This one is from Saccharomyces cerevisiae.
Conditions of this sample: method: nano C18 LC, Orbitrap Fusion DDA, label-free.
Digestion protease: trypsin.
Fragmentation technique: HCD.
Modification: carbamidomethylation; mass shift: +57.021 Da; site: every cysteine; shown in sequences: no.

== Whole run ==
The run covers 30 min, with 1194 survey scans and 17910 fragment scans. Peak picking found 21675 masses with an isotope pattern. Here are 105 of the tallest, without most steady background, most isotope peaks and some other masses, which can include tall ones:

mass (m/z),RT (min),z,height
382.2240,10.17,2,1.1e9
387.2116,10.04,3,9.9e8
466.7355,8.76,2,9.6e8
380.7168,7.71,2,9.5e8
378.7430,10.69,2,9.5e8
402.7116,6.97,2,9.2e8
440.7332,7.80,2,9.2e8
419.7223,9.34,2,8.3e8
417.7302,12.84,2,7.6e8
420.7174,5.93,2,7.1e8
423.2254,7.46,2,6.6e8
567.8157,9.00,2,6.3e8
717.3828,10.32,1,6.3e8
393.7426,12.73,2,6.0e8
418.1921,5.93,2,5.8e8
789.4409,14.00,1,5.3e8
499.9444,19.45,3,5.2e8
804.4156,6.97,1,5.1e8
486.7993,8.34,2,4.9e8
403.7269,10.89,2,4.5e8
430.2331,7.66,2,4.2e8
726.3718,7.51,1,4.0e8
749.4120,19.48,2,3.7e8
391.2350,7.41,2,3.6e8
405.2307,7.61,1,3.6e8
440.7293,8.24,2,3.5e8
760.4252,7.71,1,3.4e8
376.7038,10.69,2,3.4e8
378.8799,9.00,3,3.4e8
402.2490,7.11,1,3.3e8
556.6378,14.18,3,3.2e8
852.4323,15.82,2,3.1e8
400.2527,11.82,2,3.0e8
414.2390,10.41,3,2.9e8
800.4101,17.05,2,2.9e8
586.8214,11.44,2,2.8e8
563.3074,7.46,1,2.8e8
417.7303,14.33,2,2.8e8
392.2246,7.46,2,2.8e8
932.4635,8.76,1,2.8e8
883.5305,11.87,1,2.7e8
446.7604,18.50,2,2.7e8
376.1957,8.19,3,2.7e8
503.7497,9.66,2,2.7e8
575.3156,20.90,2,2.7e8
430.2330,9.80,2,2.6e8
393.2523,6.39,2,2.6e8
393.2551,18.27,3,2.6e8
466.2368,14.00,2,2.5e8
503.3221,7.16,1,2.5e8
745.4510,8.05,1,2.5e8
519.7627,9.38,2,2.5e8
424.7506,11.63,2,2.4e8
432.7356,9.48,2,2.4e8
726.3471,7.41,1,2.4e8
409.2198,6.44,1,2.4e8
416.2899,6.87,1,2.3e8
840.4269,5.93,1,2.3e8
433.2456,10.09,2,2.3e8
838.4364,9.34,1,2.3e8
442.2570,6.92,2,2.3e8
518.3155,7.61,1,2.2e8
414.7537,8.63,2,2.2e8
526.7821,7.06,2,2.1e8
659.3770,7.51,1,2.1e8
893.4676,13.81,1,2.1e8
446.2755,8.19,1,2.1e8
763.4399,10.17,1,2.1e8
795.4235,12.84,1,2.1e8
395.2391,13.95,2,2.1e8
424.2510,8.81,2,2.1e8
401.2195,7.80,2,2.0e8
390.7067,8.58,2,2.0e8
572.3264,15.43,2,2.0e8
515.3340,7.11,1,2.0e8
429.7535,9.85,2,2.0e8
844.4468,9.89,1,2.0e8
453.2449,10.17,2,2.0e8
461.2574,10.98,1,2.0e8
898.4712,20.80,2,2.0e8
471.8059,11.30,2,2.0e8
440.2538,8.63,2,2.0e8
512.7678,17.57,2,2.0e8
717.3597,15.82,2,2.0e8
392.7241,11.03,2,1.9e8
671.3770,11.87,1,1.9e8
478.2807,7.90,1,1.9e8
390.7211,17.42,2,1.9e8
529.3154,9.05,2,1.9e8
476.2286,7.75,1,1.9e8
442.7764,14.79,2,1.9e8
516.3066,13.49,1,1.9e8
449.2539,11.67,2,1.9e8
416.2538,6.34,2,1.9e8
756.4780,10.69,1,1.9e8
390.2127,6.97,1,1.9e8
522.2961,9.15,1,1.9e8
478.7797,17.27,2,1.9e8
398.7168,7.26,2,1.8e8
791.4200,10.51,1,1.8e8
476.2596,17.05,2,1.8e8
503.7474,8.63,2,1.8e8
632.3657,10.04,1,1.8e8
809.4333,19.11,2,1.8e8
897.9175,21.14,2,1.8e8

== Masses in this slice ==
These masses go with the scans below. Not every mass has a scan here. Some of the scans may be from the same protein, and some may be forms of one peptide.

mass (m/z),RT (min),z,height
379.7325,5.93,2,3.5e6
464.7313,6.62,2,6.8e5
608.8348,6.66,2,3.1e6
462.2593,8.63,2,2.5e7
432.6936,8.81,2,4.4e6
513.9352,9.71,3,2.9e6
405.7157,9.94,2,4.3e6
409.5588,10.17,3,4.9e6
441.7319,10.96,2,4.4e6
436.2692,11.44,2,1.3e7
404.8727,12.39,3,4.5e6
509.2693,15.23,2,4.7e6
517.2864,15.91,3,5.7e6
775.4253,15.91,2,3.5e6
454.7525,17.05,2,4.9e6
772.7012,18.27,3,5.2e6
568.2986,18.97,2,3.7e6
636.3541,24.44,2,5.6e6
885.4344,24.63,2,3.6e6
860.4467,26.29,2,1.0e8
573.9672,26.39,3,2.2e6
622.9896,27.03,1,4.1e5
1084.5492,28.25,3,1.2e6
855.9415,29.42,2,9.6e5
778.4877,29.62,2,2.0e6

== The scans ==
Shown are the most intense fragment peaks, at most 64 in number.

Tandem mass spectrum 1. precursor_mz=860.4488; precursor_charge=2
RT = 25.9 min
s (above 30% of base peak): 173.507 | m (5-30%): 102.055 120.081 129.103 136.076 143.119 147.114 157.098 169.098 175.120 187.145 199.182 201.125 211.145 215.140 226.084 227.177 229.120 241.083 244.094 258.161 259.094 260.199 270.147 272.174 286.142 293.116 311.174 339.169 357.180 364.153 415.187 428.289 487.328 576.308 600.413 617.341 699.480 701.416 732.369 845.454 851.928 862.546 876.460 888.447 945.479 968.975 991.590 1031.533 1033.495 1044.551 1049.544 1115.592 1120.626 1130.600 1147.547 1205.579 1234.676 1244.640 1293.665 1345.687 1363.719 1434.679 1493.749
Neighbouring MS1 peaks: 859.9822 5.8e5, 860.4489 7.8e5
What each peak is: y1 +K at 147.11, y2 +L at 260.20, y4 +NL at 487.33, y5 +I at 600.41, y6 +V at 699.48, y7 +Y at 862.55, y8 +E at 991.59, y9 +E at 1120.63, y10 +N at 1234.68, y11 +E at 1363.72, b2 +EN at 244.09, b3 +I at 357.18, y1-18 at 129.10, b2-18 at 226.08, b3-18 at 339.17, a1 at 102.06, precursor-17^2 at 851.93, imm. Y at 136.08
Best candidate: ENIENEEYVINLLK, high, 99%
Source protein: Proteasome component ECM29 (ECM29, P38737)

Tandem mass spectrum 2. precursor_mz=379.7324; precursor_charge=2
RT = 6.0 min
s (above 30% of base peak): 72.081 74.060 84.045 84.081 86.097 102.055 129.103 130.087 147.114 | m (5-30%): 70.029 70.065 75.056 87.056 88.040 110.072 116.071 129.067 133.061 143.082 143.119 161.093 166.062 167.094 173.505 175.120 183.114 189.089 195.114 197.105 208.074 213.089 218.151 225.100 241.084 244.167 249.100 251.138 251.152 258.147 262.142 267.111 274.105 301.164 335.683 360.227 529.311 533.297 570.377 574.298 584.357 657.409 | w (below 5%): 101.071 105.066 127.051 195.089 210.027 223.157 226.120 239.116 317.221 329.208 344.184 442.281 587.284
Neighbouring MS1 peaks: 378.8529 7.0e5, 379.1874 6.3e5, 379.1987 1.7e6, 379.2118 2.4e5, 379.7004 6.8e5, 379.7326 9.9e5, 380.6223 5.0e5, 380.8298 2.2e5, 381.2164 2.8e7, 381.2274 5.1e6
What each peak is: y1 +K at 147.11, y5 at 570.38, y6 +S at 657.41, y6^2 at 329.21, b2 +TS at 189.09, y1-18 at 129.10, y1-17 at 130.09, a1 at 74.06, a2 at 161.09, SGR internal at 301.16, imm. P at 70.07, imm. K-17 at 84.08, imm. L/I at 86.10
Best candidate: TSGRPIK, fairly high, 90%
Source protein: Vacuolar transporter chaperone complex subunit 4 (VTC4, P47075)

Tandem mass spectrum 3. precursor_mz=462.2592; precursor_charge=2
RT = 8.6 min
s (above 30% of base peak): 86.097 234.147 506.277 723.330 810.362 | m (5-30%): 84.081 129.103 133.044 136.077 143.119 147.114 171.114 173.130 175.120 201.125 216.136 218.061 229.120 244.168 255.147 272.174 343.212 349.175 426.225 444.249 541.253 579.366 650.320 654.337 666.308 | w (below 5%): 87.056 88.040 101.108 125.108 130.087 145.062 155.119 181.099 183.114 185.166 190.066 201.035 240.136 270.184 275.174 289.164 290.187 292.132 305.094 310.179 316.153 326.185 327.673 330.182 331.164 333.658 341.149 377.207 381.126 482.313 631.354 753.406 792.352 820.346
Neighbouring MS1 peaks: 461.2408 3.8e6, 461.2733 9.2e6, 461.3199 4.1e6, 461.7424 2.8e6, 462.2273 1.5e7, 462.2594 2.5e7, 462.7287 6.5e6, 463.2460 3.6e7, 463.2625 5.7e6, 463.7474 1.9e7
What each peak is: y1 +R at 175.12, y3 +GG at 289.16, y4 +H at 426.23, y5 +D at 541.25, y6 +L at 654.34, y6^2 at 327.67, y7 +V at 753.41, y7^2 at 377.21, b2 +GL at 171.11, b3 +V at 270.18, a2 at 143.12, imm. L/I at 86.10, imm. D at 88.04
Best candidate: GLVLDHGGR, high, 99%
Source protein: T-complex protein 1 subunit zeta (CCT6, P39079)

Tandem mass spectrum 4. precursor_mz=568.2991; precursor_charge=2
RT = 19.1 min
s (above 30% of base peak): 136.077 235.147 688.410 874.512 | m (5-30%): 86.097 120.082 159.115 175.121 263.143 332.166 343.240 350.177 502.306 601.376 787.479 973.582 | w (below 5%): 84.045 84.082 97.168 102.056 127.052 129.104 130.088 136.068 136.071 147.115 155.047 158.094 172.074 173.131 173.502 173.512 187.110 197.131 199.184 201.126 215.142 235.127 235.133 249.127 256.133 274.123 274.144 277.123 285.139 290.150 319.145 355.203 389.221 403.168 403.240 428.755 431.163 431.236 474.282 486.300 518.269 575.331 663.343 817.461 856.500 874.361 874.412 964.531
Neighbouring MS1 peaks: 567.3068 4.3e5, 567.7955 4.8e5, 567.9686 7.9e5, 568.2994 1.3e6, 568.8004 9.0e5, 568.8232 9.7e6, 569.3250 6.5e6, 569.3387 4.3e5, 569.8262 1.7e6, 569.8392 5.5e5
What each peak is: y1 +K at 147.12, y3 +PV at 343.24, y4 +M at 474.28, y5 +T at 575.33, y6 +I at 688.41, y7 +E at 817.46, y8 +F at 964.53, b2 +GN at 172.07, b3 +F at 319.15, y1-18 at 129.10, y1-17 at 130.09, b2-17 at 155.05, b4-17 at 431.16, imm. E-18 at 84.05, imm. K-17 at 84.08, imm. L/I at 86.10, imm. E at 102.06, imm. F at 120.08
Best candidate: GNFEITMPVK, high, 99%
Source protein: Cruciform DNA-recognizing protein 1 (CRP1, P38845)

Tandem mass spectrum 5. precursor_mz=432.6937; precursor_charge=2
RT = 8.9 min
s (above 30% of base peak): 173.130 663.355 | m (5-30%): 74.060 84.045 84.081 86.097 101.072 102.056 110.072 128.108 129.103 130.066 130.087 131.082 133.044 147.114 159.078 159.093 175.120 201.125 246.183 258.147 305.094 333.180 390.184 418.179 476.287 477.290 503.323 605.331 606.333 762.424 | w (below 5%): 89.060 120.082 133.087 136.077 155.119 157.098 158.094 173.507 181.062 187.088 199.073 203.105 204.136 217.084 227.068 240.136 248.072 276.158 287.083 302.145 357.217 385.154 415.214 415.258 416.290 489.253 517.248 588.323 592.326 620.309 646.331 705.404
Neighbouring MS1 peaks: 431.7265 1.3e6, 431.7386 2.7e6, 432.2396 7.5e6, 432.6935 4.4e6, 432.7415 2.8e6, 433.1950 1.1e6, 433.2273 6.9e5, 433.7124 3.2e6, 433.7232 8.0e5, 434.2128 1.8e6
What each peak is: y1 +K at 147.11, y2 +E at 276.16, y3 +G at 333.18, y5 +WT at 620.31, y1-18 at 129.10, y1-17 at 130.09, y2-18 at 258.15, y5-17^2 at 302.15, b2-18 at 227.07, a1 at 102.06, a2 at 217.08, imm. T at 74.06, imm. E-18 at 84.05, imm. K-17 at 84.08, imm. W at 159.09
Best candidate: EDWTGEK, fairly high, 95%
Source protein: Vacuolar transporter chaperone complex subunit 4 (VTC4, P47075)

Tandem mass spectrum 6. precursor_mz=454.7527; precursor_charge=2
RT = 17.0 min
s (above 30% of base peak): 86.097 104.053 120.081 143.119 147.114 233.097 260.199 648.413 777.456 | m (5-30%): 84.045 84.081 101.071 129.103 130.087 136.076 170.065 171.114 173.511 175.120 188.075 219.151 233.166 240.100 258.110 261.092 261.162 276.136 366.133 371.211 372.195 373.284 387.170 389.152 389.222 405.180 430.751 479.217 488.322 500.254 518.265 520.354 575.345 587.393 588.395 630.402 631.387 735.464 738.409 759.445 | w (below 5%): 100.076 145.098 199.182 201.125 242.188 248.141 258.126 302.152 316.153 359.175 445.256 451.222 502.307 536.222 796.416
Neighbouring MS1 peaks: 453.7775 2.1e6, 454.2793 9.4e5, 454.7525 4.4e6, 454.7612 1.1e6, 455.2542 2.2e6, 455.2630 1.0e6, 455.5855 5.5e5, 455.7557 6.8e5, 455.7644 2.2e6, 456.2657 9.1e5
What each peak is: y1 +K at 147.11, y2 +L at 260.20, y3 +L at 373.28, y4 +F at 520.35, y5 +Q at 648.41, y6 +E at 777.46, b2 +ME at 261.09, b3 +Q at 389.15, b4 +F at 536.22, y1-18 at 129.10, y1-17 at 130.09, y2-18 at 242.19, y5-17 at 631.39, y6-18 at 759.45, a2 at 233.10, FL-28 internal at 233.17, EQ-18 internal at 240.10, QF-28 internal at 248.14, EQ internal at 258.11, FL internal at 261.16, QF internal at 276.14, EQF-18 internal at 387.17, QFL internal at 389.22, EQF internal at 405.18, QFLL internal at 502.31, EQFL internal at 518.27, imm. E-18 at 84.05, imm. K-17 at 84.08, imm. L/I at 86.10, imm. Q at 101.07, imm. M at 104.05, imm. F at 120.08
Best candidate: MEQFLLK, high, 99%
Source protein: Phosphoribosylaminoimidazole carboxylase (ADE2, P21264)

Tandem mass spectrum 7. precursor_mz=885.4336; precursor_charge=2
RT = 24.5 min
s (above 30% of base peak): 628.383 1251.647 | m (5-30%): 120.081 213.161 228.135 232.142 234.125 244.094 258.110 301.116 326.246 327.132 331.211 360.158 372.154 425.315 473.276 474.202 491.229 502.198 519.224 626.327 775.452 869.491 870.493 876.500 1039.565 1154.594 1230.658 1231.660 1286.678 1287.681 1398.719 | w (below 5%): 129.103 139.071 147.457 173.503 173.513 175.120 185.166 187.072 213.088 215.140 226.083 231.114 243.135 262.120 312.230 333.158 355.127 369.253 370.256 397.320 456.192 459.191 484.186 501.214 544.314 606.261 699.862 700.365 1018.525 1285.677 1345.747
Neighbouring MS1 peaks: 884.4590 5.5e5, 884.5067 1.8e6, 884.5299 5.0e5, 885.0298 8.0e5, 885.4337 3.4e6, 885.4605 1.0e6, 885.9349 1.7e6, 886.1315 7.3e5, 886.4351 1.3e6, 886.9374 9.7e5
What each peak is: y1 +R at 175.12, y2 +G at 232.14, y3 +V at 331.21, y6 +PSI at 628.38, y7 +F at 775.45, y8 +T at 876.50, y9 +Y at 1039.57, y10 +D at 1154.59, y11 +P at 1251.65, y11^2 at 626.33, y12 +F at 1398.72, y12^2 at 699.86, b3 +AGE at 258.11, b4 +N at 372.15, b5 +F at 519.22, b4-17 at 355.13, b5-18 at 501.21, b5-17 at 502.20, a5 at 491.23, IV-28 internal at 185.17, GE internal at 187.07, PD internal at 213.09, IV internal at 213.16, EN-18 internal at 226.08, NF-28 internal at 234.13, EN internal at 244.09, NF internal at 262.12, GEN internal at 301.12, FPD internal at 360.16, NFPD internal at 474.20, imm. F at 120.08, y12^2 13C at 700.37
Best candidate: AGENFPDYTFPSIVGR, fairly high, 90%
Source protein: Actin-related protein 2 (ARP2, P32381)

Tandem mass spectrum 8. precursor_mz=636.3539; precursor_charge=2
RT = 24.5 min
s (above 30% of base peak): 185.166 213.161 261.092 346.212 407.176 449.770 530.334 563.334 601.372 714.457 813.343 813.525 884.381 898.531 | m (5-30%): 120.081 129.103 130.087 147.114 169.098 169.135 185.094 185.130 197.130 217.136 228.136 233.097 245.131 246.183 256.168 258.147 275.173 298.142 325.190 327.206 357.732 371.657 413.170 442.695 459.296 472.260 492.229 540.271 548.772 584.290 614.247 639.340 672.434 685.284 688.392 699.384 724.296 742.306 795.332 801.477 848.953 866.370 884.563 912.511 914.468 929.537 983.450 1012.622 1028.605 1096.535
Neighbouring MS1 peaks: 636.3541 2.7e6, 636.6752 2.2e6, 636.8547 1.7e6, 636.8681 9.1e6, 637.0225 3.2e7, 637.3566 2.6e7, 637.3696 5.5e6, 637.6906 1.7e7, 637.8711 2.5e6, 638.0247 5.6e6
What each peak is: y1 +K at 147.11, y6 at 672.43, y7 +E at 801.48, y8 +P at 898.53, y8^2 at 449.77, b2 +EM at 261.09, y1-18 at 129.10, y1-17 at 130.09, a2 at 233.10
Best candidate: EMIPEALEVLK, high, 98%
Source protein: Phosphoribosylaminoimidazole carboxylase (ADE2, P21264)

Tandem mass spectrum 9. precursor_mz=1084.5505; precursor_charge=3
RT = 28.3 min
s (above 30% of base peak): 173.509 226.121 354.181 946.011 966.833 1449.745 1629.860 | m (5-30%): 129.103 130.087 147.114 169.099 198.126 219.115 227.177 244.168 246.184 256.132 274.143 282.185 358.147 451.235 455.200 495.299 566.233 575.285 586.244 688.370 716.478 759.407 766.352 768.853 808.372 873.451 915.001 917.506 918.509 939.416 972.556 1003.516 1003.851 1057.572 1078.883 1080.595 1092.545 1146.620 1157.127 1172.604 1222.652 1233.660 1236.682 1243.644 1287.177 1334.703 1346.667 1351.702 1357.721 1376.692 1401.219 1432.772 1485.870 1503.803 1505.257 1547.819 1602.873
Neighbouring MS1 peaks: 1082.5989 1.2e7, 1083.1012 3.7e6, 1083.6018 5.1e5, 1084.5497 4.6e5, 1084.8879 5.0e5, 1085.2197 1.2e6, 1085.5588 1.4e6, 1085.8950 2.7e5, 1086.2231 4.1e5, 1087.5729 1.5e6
What each peak is: y1 +K at 147.11, y2 +V at 246.18, y6 at 716.48, y12 at 1432.77, y13 +A at 1503.80, y14 +V at 1602.87, y21^2 at 1157.13, y22^2 +M at 1222.65, y23^2 +E at 1287.18, y25^2 +PM at 1401.22, y26^2 +P at 1449.75, y26^3 at 966.83, b2 +PQ at 226.12, b3 +Q at 354.18, b4 +P at 451.24, b7 +PME at 808.37, b8 +M at 939.42, y1-18 at 129.10, y1-17 at 130.09, y27-17^2 at 1505.26, a2 at 198.13, precursor-17^3 at 1078.88, PME internal at 358.15, PPME internal at 455.20, PPMEM internal at 586.24
Best candidate: PQQPPMEMPDLSNAIVAQDEMGRPFIIVK, fairly high, 90%
Source protein: T-complex protein 1 subunit epsilon (CCT5, P40413)

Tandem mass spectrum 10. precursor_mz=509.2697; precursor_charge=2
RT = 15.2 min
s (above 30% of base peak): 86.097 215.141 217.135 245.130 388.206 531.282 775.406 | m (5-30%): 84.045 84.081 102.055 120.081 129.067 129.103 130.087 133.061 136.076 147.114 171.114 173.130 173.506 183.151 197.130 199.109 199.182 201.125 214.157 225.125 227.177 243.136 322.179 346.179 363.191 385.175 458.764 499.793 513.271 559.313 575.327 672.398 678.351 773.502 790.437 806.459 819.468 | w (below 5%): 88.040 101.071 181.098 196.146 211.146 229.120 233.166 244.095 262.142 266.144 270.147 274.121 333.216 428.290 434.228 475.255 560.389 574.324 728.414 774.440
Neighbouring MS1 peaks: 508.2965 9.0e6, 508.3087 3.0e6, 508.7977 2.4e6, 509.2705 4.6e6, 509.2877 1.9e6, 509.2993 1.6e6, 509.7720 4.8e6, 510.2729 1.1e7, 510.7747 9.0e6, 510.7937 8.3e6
What each peak is: y1 +K at 147.11, y2 +D at 262.14, y3 +T at 363.19, y4 +A at 434.23, y5 +P at 531.28, y5^2 at 266.14, y6 +F at 678.35, y7 +P at 775.41, y7^2 at 388.21, b2 +EL at 243.14, y1-18 at 129.10, y1-17 at 130.09, y5-18 at 513.27, b2-18 at 225.13, b3-18 at 322.18, a1 at 102.06, a2 at 215.14, LP-28 internal at 183.15, LP internal at 211.15, PF-28 internal at 217.14, PF internal at 245.13, PAT internal at 270.15, PATD internal at 385.18, imm. E-18 at 84.05, imm. K-17 at 84.08, imm. L/I at 86.10, imm. D at 88.04, imm. F at 120.08
Best candidate: ELPFPATDK, high, 99%
Source protein: Protein FMP52, mitochondrial (FMP52, P40008)

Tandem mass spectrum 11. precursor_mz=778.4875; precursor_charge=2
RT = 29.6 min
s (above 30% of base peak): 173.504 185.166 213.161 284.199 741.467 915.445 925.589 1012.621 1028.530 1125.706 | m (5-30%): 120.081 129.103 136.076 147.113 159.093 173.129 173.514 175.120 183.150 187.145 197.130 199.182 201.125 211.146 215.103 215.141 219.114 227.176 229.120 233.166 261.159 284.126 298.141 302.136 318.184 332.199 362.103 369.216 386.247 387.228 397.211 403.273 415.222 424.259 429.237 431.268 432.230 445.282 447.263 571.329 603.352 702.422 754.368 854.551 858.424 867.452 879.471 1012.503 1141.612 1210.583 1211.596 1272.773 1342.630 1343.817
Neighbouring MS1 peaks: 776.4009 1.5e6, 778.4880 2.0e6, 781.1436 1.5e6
What each peak is: y1 +R at 175.12, y7 at 741.47, y8 +I at 854.55, y9 +A at 925.59, y10 +S at 1012.62, y11 +I at 1125.71, y12 +F at 1272.77, y13 +A at 1343.82, b2 +LV at 213.16, b3 +A at 284.20, b4 +F at 431.27, b7 +ISA at 702.42, a2 at 185.17, a4 at 403.27, IS-28 internal at 173.13, IP-28 internal at 183.15, TL-28 internal at 187.15, PV internal at 197.13, IS internal at 201.13, IP internal at 211.15, TL internal at 215.14, AF internal at 219.11, VAF internal at 318.18, AFI internal at 332.20, SAIP internal at 369.22, imm. F at 120.08
Best candidate: LVAFISAIPVTLGVR, high, 99%
Source protein: Glycylpeptide N-tetradecanoyltransferase (NMT1, P14743)

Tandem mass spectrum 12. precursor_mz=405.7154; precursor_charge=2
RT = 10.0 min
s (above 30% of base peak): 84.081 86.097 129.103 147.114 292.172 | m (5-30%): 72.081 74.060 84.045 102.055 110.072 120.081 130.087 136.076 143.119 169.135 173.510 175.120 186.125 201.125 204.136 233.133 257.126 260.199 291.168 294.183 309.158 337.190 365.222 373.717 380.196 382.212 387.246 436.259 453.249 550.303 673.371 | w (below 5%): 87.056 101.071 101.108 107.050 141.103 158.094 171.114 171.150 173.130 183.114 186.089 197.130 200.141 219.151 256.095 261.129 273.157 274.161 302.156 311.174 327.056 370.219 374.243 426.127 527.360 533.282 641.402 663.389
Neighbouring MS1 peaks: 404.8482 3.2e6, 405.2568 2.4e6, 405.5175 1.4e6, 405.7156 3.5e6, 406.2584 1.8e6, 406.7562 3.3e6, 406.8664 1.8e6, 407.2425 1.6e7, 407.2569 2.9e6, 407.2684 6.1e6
What each peak is: y1 +K at 147.11, y2 +F at 294.18, y3 +A at 365.22, y4 +A at 436.26, y5 +N at 550.30, y6 +L at 663.39, b2 +M(+15.99)L at 261.13, y1-18 at 129.10, y1-17 at 130.09, b2-64 at 197.13, b3-64 at 311.17, b4-64 at 382.21, b5-64 at 453.25, a2 at 233.13, precursor-64^2 at 373.72, NAA internal at 257.13, imm. K-17 at 84.08, imm. L/I at 86.10, imm. N at 87.06, imm. K at 101.11, imm. F at 120.08
Best candidate: M(+15.99)LNAAFK, high, 99%
Source protein: Protein ZPS1 (ZPS1, Q12512)

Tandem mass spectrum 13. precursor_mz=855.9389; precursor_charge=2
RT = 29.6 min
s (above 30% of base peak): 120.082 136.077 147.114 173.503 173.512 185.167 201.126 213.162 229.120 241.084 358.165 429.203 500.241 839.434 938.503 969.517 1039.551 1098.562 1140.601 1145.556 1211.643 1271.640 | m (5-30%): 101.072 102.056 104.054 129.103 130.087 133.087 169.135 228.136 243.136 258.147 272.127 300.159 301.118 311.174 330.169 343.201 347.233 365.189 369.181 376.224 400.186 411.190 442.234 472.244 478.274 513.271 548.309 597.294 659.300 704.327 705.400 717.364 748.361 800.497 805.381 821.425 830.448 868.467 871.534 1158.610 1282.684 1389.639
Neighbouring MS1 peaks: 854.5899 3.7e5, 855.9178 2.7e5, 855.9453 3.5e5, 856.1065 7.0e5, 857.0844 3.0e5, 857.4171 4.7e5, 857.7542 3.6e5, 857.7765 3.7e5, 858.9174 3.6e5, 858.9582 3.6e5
What each peak is: y1 +K at 147.11, y3 +SL at 347.23, y4 +M at 478.27, y6 +NL at 705.40, y7 +Y at 868.47, y8 +T at 969.52, y9 +E at 1098.56, y10 +L at 1211.64, y11 +A at 1282.68, b2 +DI at 229.12, b3 +E at 358.17, b4 +A at 429.20, b5 +A at 500.24, y1-18 at 129.10, y1-17 at 130.09, b4-18 at 411.19, a2 at 201.13, a3 at 330.17, a5 at 472.24, EAA internal at 272.13, imm. E at 102.06, imm. M at 104.05, imm. Y at 136.08
Best candidate: DIEAALETYNLMSLK, high, 99%
Source protein: Ribonucleoside-diphosphate reductase large chain 1 (RNR1, P21524)

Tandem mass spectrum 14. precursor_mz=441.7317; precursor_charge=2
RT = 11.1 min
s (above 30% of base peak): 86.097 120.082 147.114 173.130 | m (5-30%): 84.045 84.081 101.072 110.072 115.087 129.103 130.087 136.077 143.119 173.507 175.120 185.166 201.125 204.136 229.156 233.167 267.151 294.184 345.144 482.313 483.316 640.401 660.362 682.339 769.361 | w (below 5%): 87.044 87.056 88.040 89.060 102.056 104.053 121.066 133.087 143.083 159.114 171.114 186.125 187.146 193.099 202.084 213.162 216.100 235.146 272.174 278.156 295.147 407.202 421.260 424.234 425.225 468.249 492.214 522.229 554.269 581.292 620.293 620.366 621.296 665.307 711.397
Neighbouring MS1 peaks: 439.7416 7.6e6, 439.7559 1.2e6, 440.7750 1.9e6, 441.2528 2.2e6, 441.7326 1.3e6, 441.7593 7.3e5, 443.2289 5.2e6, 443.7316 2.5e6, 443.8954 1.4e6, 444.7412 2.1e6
What each peak is: y1 +R at 175.12, y3 +FV at 421.26, y4 +C at 581.29, y5 +T at 682.34, b2 +TV at 201.13, y5-17 at 665.31, a2 at 173.13, imm. F at 120.08
Best candidate: TVTCFVR, fairly high, 95%
Source protein: T-complex protein 1 subunit epsilon (CCT5, P40413)

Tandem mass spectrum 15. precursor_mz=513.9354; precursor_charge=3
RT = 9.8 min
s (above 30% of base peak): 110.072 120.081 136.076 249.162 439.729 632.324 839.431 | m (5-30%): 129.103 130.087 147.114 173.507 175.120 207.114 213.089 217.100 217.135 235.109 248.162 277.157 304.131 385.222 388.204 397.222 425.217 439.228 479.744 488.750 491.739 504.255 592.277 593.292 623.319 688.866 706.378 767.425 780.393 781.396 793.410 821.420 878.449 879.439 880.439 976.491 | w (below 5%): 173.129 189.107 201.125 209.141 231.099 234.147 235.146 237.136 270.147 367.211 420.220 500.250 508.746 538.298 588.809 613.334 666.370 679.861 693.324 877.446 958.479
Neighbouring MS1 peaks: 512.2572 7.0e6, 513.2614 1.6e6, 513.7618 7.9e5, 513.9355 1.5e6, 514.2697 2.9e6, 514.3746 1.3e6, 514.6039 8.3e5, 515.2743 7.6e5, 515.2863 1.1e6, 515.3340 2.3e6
What each peak is: y1 +K at 147.11, y2 +T at 248.16, y3 +H at 385.22, y4 +D at 500.25, y5 +I at 613.33, y7 +PE at 839.43, y7^2 at 420.22, y8 +H at 976.49, y8^2 at 488.75, y10^2 +TV at 588.81, y11^2 +S at 632.32, y12^2 +I at 688.87, b2 +YI at 277.16, y1-18 at 129.10, y1-17 at 130.09, y3-18 at 367.21, y7-18 at 821.42, y8-18 at 958.48, y8-18^2 at 479.74, y11-18^2 at 623.32, y12-18^2 at 679.86, a2 at 249.16, IS-28 internal at 173.13, IS internal at 201.13, VH-28 internal at 209.14, VH internal at 237.14, STVH internal at 425.22, PEIDH internal at 592.28, PEIDHT internal at 693.32, imm. H at 110.07, imm. Y at 136.08
Best candidate: YISTVHPEIDHTK, high, 99%
Source protein: Threonine dehydratase, mitochondrial (ILV1, P00927)
Apparently also in the isolation window: FSSLTSTER/2 at m/z 514.26, with y1 at 175.12, b2 at 235.11, y5 at 593.29, y6 at 706.38, y7 at 793.41, y8 at 880.44

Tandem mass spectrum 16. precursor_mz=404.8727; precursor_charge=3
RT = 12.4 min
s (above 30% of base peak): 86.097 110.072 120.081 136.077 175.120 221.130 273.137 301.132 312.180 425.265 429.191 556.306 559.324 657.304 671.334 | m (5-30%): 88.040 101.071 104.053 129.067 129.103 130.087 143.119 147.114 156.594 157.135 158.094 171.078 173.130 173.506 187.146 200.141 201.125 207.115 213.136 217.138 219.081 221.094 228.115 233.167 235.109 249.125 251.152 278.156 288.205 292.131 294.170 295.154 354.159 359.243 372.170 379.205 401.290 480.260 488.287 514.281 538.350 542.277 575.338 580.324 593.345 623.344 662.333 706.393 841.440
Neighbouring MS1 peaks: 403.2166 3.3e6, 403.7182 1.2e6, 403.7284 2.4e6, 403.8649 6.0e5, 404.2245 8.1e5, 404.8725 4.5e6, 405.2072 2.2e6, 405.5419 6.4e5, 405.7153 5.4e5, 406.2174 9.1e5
What each peak is: y1 +R at 175.12, y2 +H at 312.18, y2^2 at 156.59, y3 +L at 425.27, y3^2 at 213.14, y4 +M at 556.31, y5 +D at 671.33, y7 +GI at 841.44, b2 +HY at 301.13, b3 +A at 372.17, b4 +G at 429.19, b5 +I at 542.28, b6 +D at 657.30, y1-17 at 158.09, y2-18 at 294.17, y2-17 at 295.15, b3-18 at 354.16, a2 at 273.14, a5 at 514.28, AG-28 internal at 101.07, AG internal at 129.07, YA-28 internal at 207.12, YA internal at 235.11, LH internal at 251.15, YAG internal at 292.13, imm. L/I at 86.10, imm. D at 88.04, imm. M at 104.05, imm. H at 110.07, imm. Y at 136.08
Best candidate: HYAGIDMLHR, high, 99%
Source protein: Protein ZPS1 (ZPS1, Q12512)

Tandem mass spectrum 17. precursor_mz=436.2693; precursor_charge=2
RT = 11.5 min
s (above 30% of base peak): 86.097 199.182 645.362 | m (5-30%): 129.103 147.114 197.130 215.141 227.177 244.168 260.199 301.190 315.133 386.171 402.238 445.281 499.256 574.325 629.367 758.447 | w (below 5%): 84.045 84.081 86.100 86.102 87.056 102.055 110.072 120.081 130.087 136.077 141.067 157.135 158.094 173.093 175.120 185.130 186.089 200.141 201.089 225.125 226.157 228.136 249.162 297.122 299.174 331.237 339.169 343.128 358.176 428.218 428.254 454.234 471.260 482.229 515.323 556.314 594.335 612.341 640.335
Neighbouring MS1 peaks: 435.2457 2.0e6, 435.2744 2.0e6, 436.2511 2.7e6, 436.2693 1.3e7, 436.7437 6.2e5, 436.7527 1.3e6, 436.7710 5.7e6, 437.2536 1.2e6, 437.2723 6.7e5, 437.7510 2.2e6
What each peak is: y1 +K at 147.11, y2 +I at 260.20, y3 +A at 331.24, y4 +N at 445.28, y5 +E at 574.33, y6 +A at 645.36, y7 +L at 758.45, b2 +LL at 227.18, b6 at 612.34, y1-18 at 129.10, y1-17 at 130.09, y4-17 at 428.25, y5-18 at 556.31, b6-18 at 594.34, a2 at 199.18, LA-28 internal at 157.14, NA-28 internal at 158.09, AE-28 internal at 173.09, LA internal at 185.13, NA internal at 186.09, AE internal at 201.09, AEN-18 internal at 297.12, NAI internal at 299.17, AEN internal at 315.13, AENA internal at 386.17, LAEN internal at 428.22, imm. E-18 at 84.05, imm. K-17 at 84.08, imm. L/I at 86.10, imm. N at 87.06, imm. E at 102.06
Best candidate: LLAENAIK, high, 99%
Source protein: Phosphoribosylaminoimidazole carboxylase (ADE2, P21264)
Apparently also in the isolation window: ELNLTGPK/2 at m/z 436.25, with y2 at 244.17, y3 at 301.19, y4 at 402.24, y5 at 515.32, y6 at 629.37

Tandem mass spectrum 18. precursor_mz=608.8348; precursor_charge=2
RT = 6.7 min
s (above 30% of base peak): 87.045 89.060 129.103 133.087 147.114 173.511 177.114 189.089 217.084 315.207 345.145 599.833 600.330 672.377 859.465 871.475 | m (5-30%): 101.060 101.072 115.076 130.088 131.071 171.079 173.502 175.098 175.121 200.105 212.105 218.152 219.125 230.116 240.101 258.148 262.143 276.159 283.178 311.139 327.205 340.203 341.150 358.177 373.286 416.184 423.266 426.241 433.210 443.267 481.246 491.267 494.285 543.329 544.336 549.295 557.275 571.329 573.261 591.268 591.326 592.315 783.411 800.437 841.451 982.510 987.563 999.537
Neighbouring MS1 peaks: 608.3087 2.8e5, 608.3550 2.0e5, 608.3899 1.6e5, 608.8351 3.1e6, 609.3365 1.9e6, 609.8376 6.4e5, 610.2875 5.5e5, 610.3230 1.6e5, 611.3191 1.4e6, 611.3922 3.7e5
What each peak is: y1 +K at 147.11, y2 +E at 276.16, y5 +TTA at 549.30, y9 at 859.47, y10 +K at 987.56, y10^2 at 494.29, b2 +QT at 230.12, y1-18 at 129.10, y1-17 at 130.09, y2-18 at 258.15, y9-18 at 841.45, b2-18 at 212.11, b3-18 at 340.20, a1 at 101.07, precursor-18^2 at 599.83, precursor-17^2 at 600.33, TKP internal at 327.21
Best candidate: QTKPAAATTAEK, fairly high, 90%
Source protein: Flavoprotein-like protein YCP4 (YCP4, P25349)

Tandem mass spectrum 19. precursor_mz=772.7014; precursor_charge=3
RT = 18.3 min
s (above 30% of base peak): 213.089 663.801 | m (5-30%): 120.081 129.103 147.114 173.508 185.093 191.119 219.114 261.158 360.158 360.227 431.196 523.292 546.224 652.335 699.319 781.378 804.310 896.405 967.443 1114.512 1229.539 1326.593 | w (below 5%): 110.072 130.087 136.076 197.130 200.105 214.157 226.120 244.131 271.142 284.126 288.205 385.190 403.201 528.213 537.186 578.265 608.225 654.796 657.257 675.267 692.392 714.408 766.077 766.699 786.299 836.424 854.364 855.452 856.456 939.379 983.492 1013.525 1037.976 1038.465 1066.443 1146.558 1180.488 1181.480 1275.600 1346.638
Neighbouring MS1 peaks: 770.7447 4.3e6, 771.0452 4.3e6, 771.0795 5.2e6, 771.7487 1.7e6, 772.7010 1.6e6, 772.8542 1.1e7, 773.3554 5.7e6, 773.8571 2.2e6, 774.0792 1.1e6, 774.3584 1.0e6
What each peak is: y1 +K at 147.11, y6 at 714.41, y19^2 at 1037.98, y1-18 at 129.10, y1-17 at 130.09, a2 at 214.16, precursor-18^3 at 766.70, imm. H at 110.07, imm. F at 120.08
Best candidate: QISNSNDHVN(+0.98)GSFSNPLDIEK, very low, 25%; alternatively QISN(+0.98)SNDHVNGSFSNPLDIEK, very low, 10%; alternatively QISNSN(+0.98)DHVNGSFSNPLDIEK, very low, 5%
The site of the modification is ambiguous.
Source protein: Phosphoribosylaminoimidazole carboxylase (ADE2, P21264), if the peptide is right

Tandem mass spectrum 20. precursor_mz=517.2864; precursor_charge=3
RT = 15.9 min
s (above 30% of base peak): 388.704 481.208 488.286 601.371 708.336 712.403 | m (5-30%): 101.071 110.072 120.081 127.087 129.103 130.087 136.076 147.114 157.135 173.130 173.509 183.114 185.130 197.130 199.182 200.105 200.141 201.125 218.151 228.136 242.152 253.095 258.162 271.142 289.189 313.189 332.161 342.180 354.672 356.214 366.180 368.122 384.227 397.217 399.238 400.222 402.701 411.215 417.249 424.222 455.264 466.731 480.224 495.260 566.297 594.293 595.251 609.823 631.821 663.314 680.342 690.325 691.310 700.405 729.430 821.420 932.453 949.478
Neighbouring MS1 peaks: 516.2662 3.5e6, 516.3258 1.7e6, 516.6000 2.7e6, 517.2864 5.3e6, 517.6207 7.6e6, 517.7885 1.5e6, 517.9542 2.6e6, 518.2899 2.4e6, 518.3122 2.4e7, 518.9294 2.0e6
What each peak is: y1 +K at 147.11, y2 +A at 218.15, y3 +A at 289.19, y4 +Q at 417.25, y5 +A at 488.29, y6 +L at 601.37, y7 +Q at 729.43, b3 +IDH at 366.18, b4 +D at 481.21, b5 +L at 594.29, b6 +N at 708.34, b6^2 at 354.67, b7 +L at 821.42, b7^2 at 411.22, b8 +Q at 949.48, y1-18 at 129.10, y1-17 at 130.09, y2-18 at 200.14, y4-18 at 399.24, y4-17 at 400.22, y7-17 at 712.40, b6-18 at 690.33, b6-17 at 691.31, b7-17^2 at 402.70, b8-17 at 932.45, b8-17^2 at 466.73, a2 at 201.13, a5 at 566.30, a6 at 680.34, LA-28 internal at 157.14, LA internal at 185.13, AQ internal at 200.11, LN internal at 228.14, LQ internal at 242.15, DH internal at 253.10, AQA internal at 271.14, QLA internal at 313.19, AQAA internal at 342.18, DHD internal at 368.12, LAQA internal at 384.23, HDLN internal at 480.22, imm. Q at 101.07, imm. H at 110.07
Best candidate: IDHDLNLQLAQAAK, high, 99%
Source protein: Protein FMP52, mitochondrial (FMP52, P40008)

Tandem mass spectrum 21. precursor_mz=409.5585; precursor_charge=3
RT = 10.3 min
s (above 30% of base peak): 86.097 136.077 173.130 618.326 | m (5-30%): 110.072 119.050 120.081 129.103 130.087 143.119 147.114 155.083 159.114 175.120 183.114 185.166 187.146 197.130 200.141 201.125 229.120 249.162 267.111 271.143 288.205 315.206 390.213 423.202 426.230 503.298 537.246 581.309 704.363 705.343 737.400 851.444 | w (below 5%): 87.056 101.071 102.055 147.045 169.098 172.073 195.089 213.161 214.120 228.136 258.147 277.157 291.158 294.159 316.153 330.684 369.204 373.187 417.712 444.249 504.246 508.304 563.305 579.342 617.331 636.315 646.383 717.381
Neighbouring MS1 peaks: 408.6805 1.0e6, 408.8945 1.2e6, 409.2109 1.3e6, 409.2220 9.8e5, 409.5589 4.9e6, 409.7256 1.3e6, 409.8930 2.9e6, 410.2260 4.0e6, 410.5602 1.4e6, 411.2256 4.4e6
What each peak is: y1 +K at 147.11, y3 +PA at 315.21, y4 +E at 444.25, y5 +H at 581.31, y5^2 at 291.16, y7 +GV at 737.40, y7^2 at 369.20, y8 +N at 851.44, y8^2 at 426.23, b2 +YL at 277.16, y1-18 at 129.10, y1-17 at 130.09, y2-18 at 200.14, y2-17 at 201.13, y8-17^2 at 417.71, a2 at 249.16, VNG internal at 271.14, GVH internal at 294.16, GVHE internal at 423.20, imm. L/I at 86.10, imm. N at 87.06, imm. E at 102.06, imm. H at 110.07, imm. Y at 136.08
Best candidate: YLVNGVHEPAK, high, 99%
Source protein: Eukaryotic translation initiation factor 5 (TIF5, P38431)

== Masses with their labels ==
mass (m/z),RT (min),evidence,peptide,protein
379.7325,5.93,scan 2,TSGRPIK,VTC4
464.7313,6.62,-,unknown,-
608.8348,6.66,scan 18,QTKPAAATTAEK,YCP4
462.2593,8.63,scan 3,GLVLDHGGR,CCT6
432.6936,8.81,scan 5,EDWTGEK,VTC4
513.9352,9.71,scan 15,YISTVHPEIDHTK,ILV1
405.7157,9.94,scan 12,M(+15.99)LNAAFK,ZPS1
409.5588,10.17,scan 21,YLVNGVHEPAK,TIF5
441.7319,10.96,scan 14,TVTCFVR,CCT5
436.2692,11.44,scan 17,LLAENAIK,ADE2
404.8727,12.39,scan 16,HYAGIDMLHR,ZPS1
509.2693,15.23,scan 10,ELPFPATDK,FMP52
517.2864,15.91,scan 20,IDHDLNLQLAQAAK,FMP52
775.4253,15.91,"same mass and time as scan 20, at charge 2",IDHDLNLQLAQAAK,FMP52
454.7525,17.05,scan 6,MEQFLLK,ADE2
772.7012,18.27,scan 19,QISNSNDHVN(+0.98)GSFSNPLDIEK (only a guess),"ADE2, if the peptide is right"
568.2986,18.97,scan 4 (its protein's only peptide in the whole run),GNFEITMPVK,CRP1 (rests on one peptide)
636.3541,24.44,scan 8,EMIPEALEVLK,ADE2
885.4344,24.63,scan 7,AGENFPDYTFPSIVGR,ARP2
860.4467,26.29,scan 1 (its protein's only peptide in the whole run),ENIENEEYVINLLK,ECM29 (rests on one peptide)
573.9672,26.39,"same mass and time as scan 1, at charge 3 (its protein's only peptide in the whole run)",ENIENEEYVINLLK,ECM29 (rests on one peptide)
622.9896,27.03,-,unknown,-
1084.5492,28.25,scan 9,PQQPPMEMPDLSNAIVAQDEMGRPFIIVK,CCT5
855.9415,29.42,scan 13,DIEAALETYNLMSLK,RNR1
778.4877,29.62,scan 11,LVAFISAIPVTLGVR,NMT1

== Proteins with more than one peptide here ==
- Scans 2 and 5: 2 peptides of Vacuolar transporter chaperone complex subunit 4 (VTC4, P47075). These scans cover residues 176-182 and 285-291 of its 721 residues.
- Scans 6, 8 and 17: 3 peptides of Phosphoribosylaminoimidazole carboxylase (ADE2, P21264). These scans cover residues 166-176, 238-245 and 541-547 of its 571 residues. Scan 19 may belong here too.
- Scans 9 and 14: 2 peptides of T-complex protein 1 subunit epsilon (CCT5, P40413). These scans cover residues 5-33 and 403-409 of its 562 residues.
- Scans 10 and 20: 2 peptides of Protein FMP52, mitochondrial (FMP52, P40008). These scans cover residues 36-44 and 89-102 of its 231 residues.
- Scans 12 and 16: 2 peptides of Protein ZPS1 (ZPS1, Q12512). These scans cover residues 63-69 and 178-187 of its 249 residues.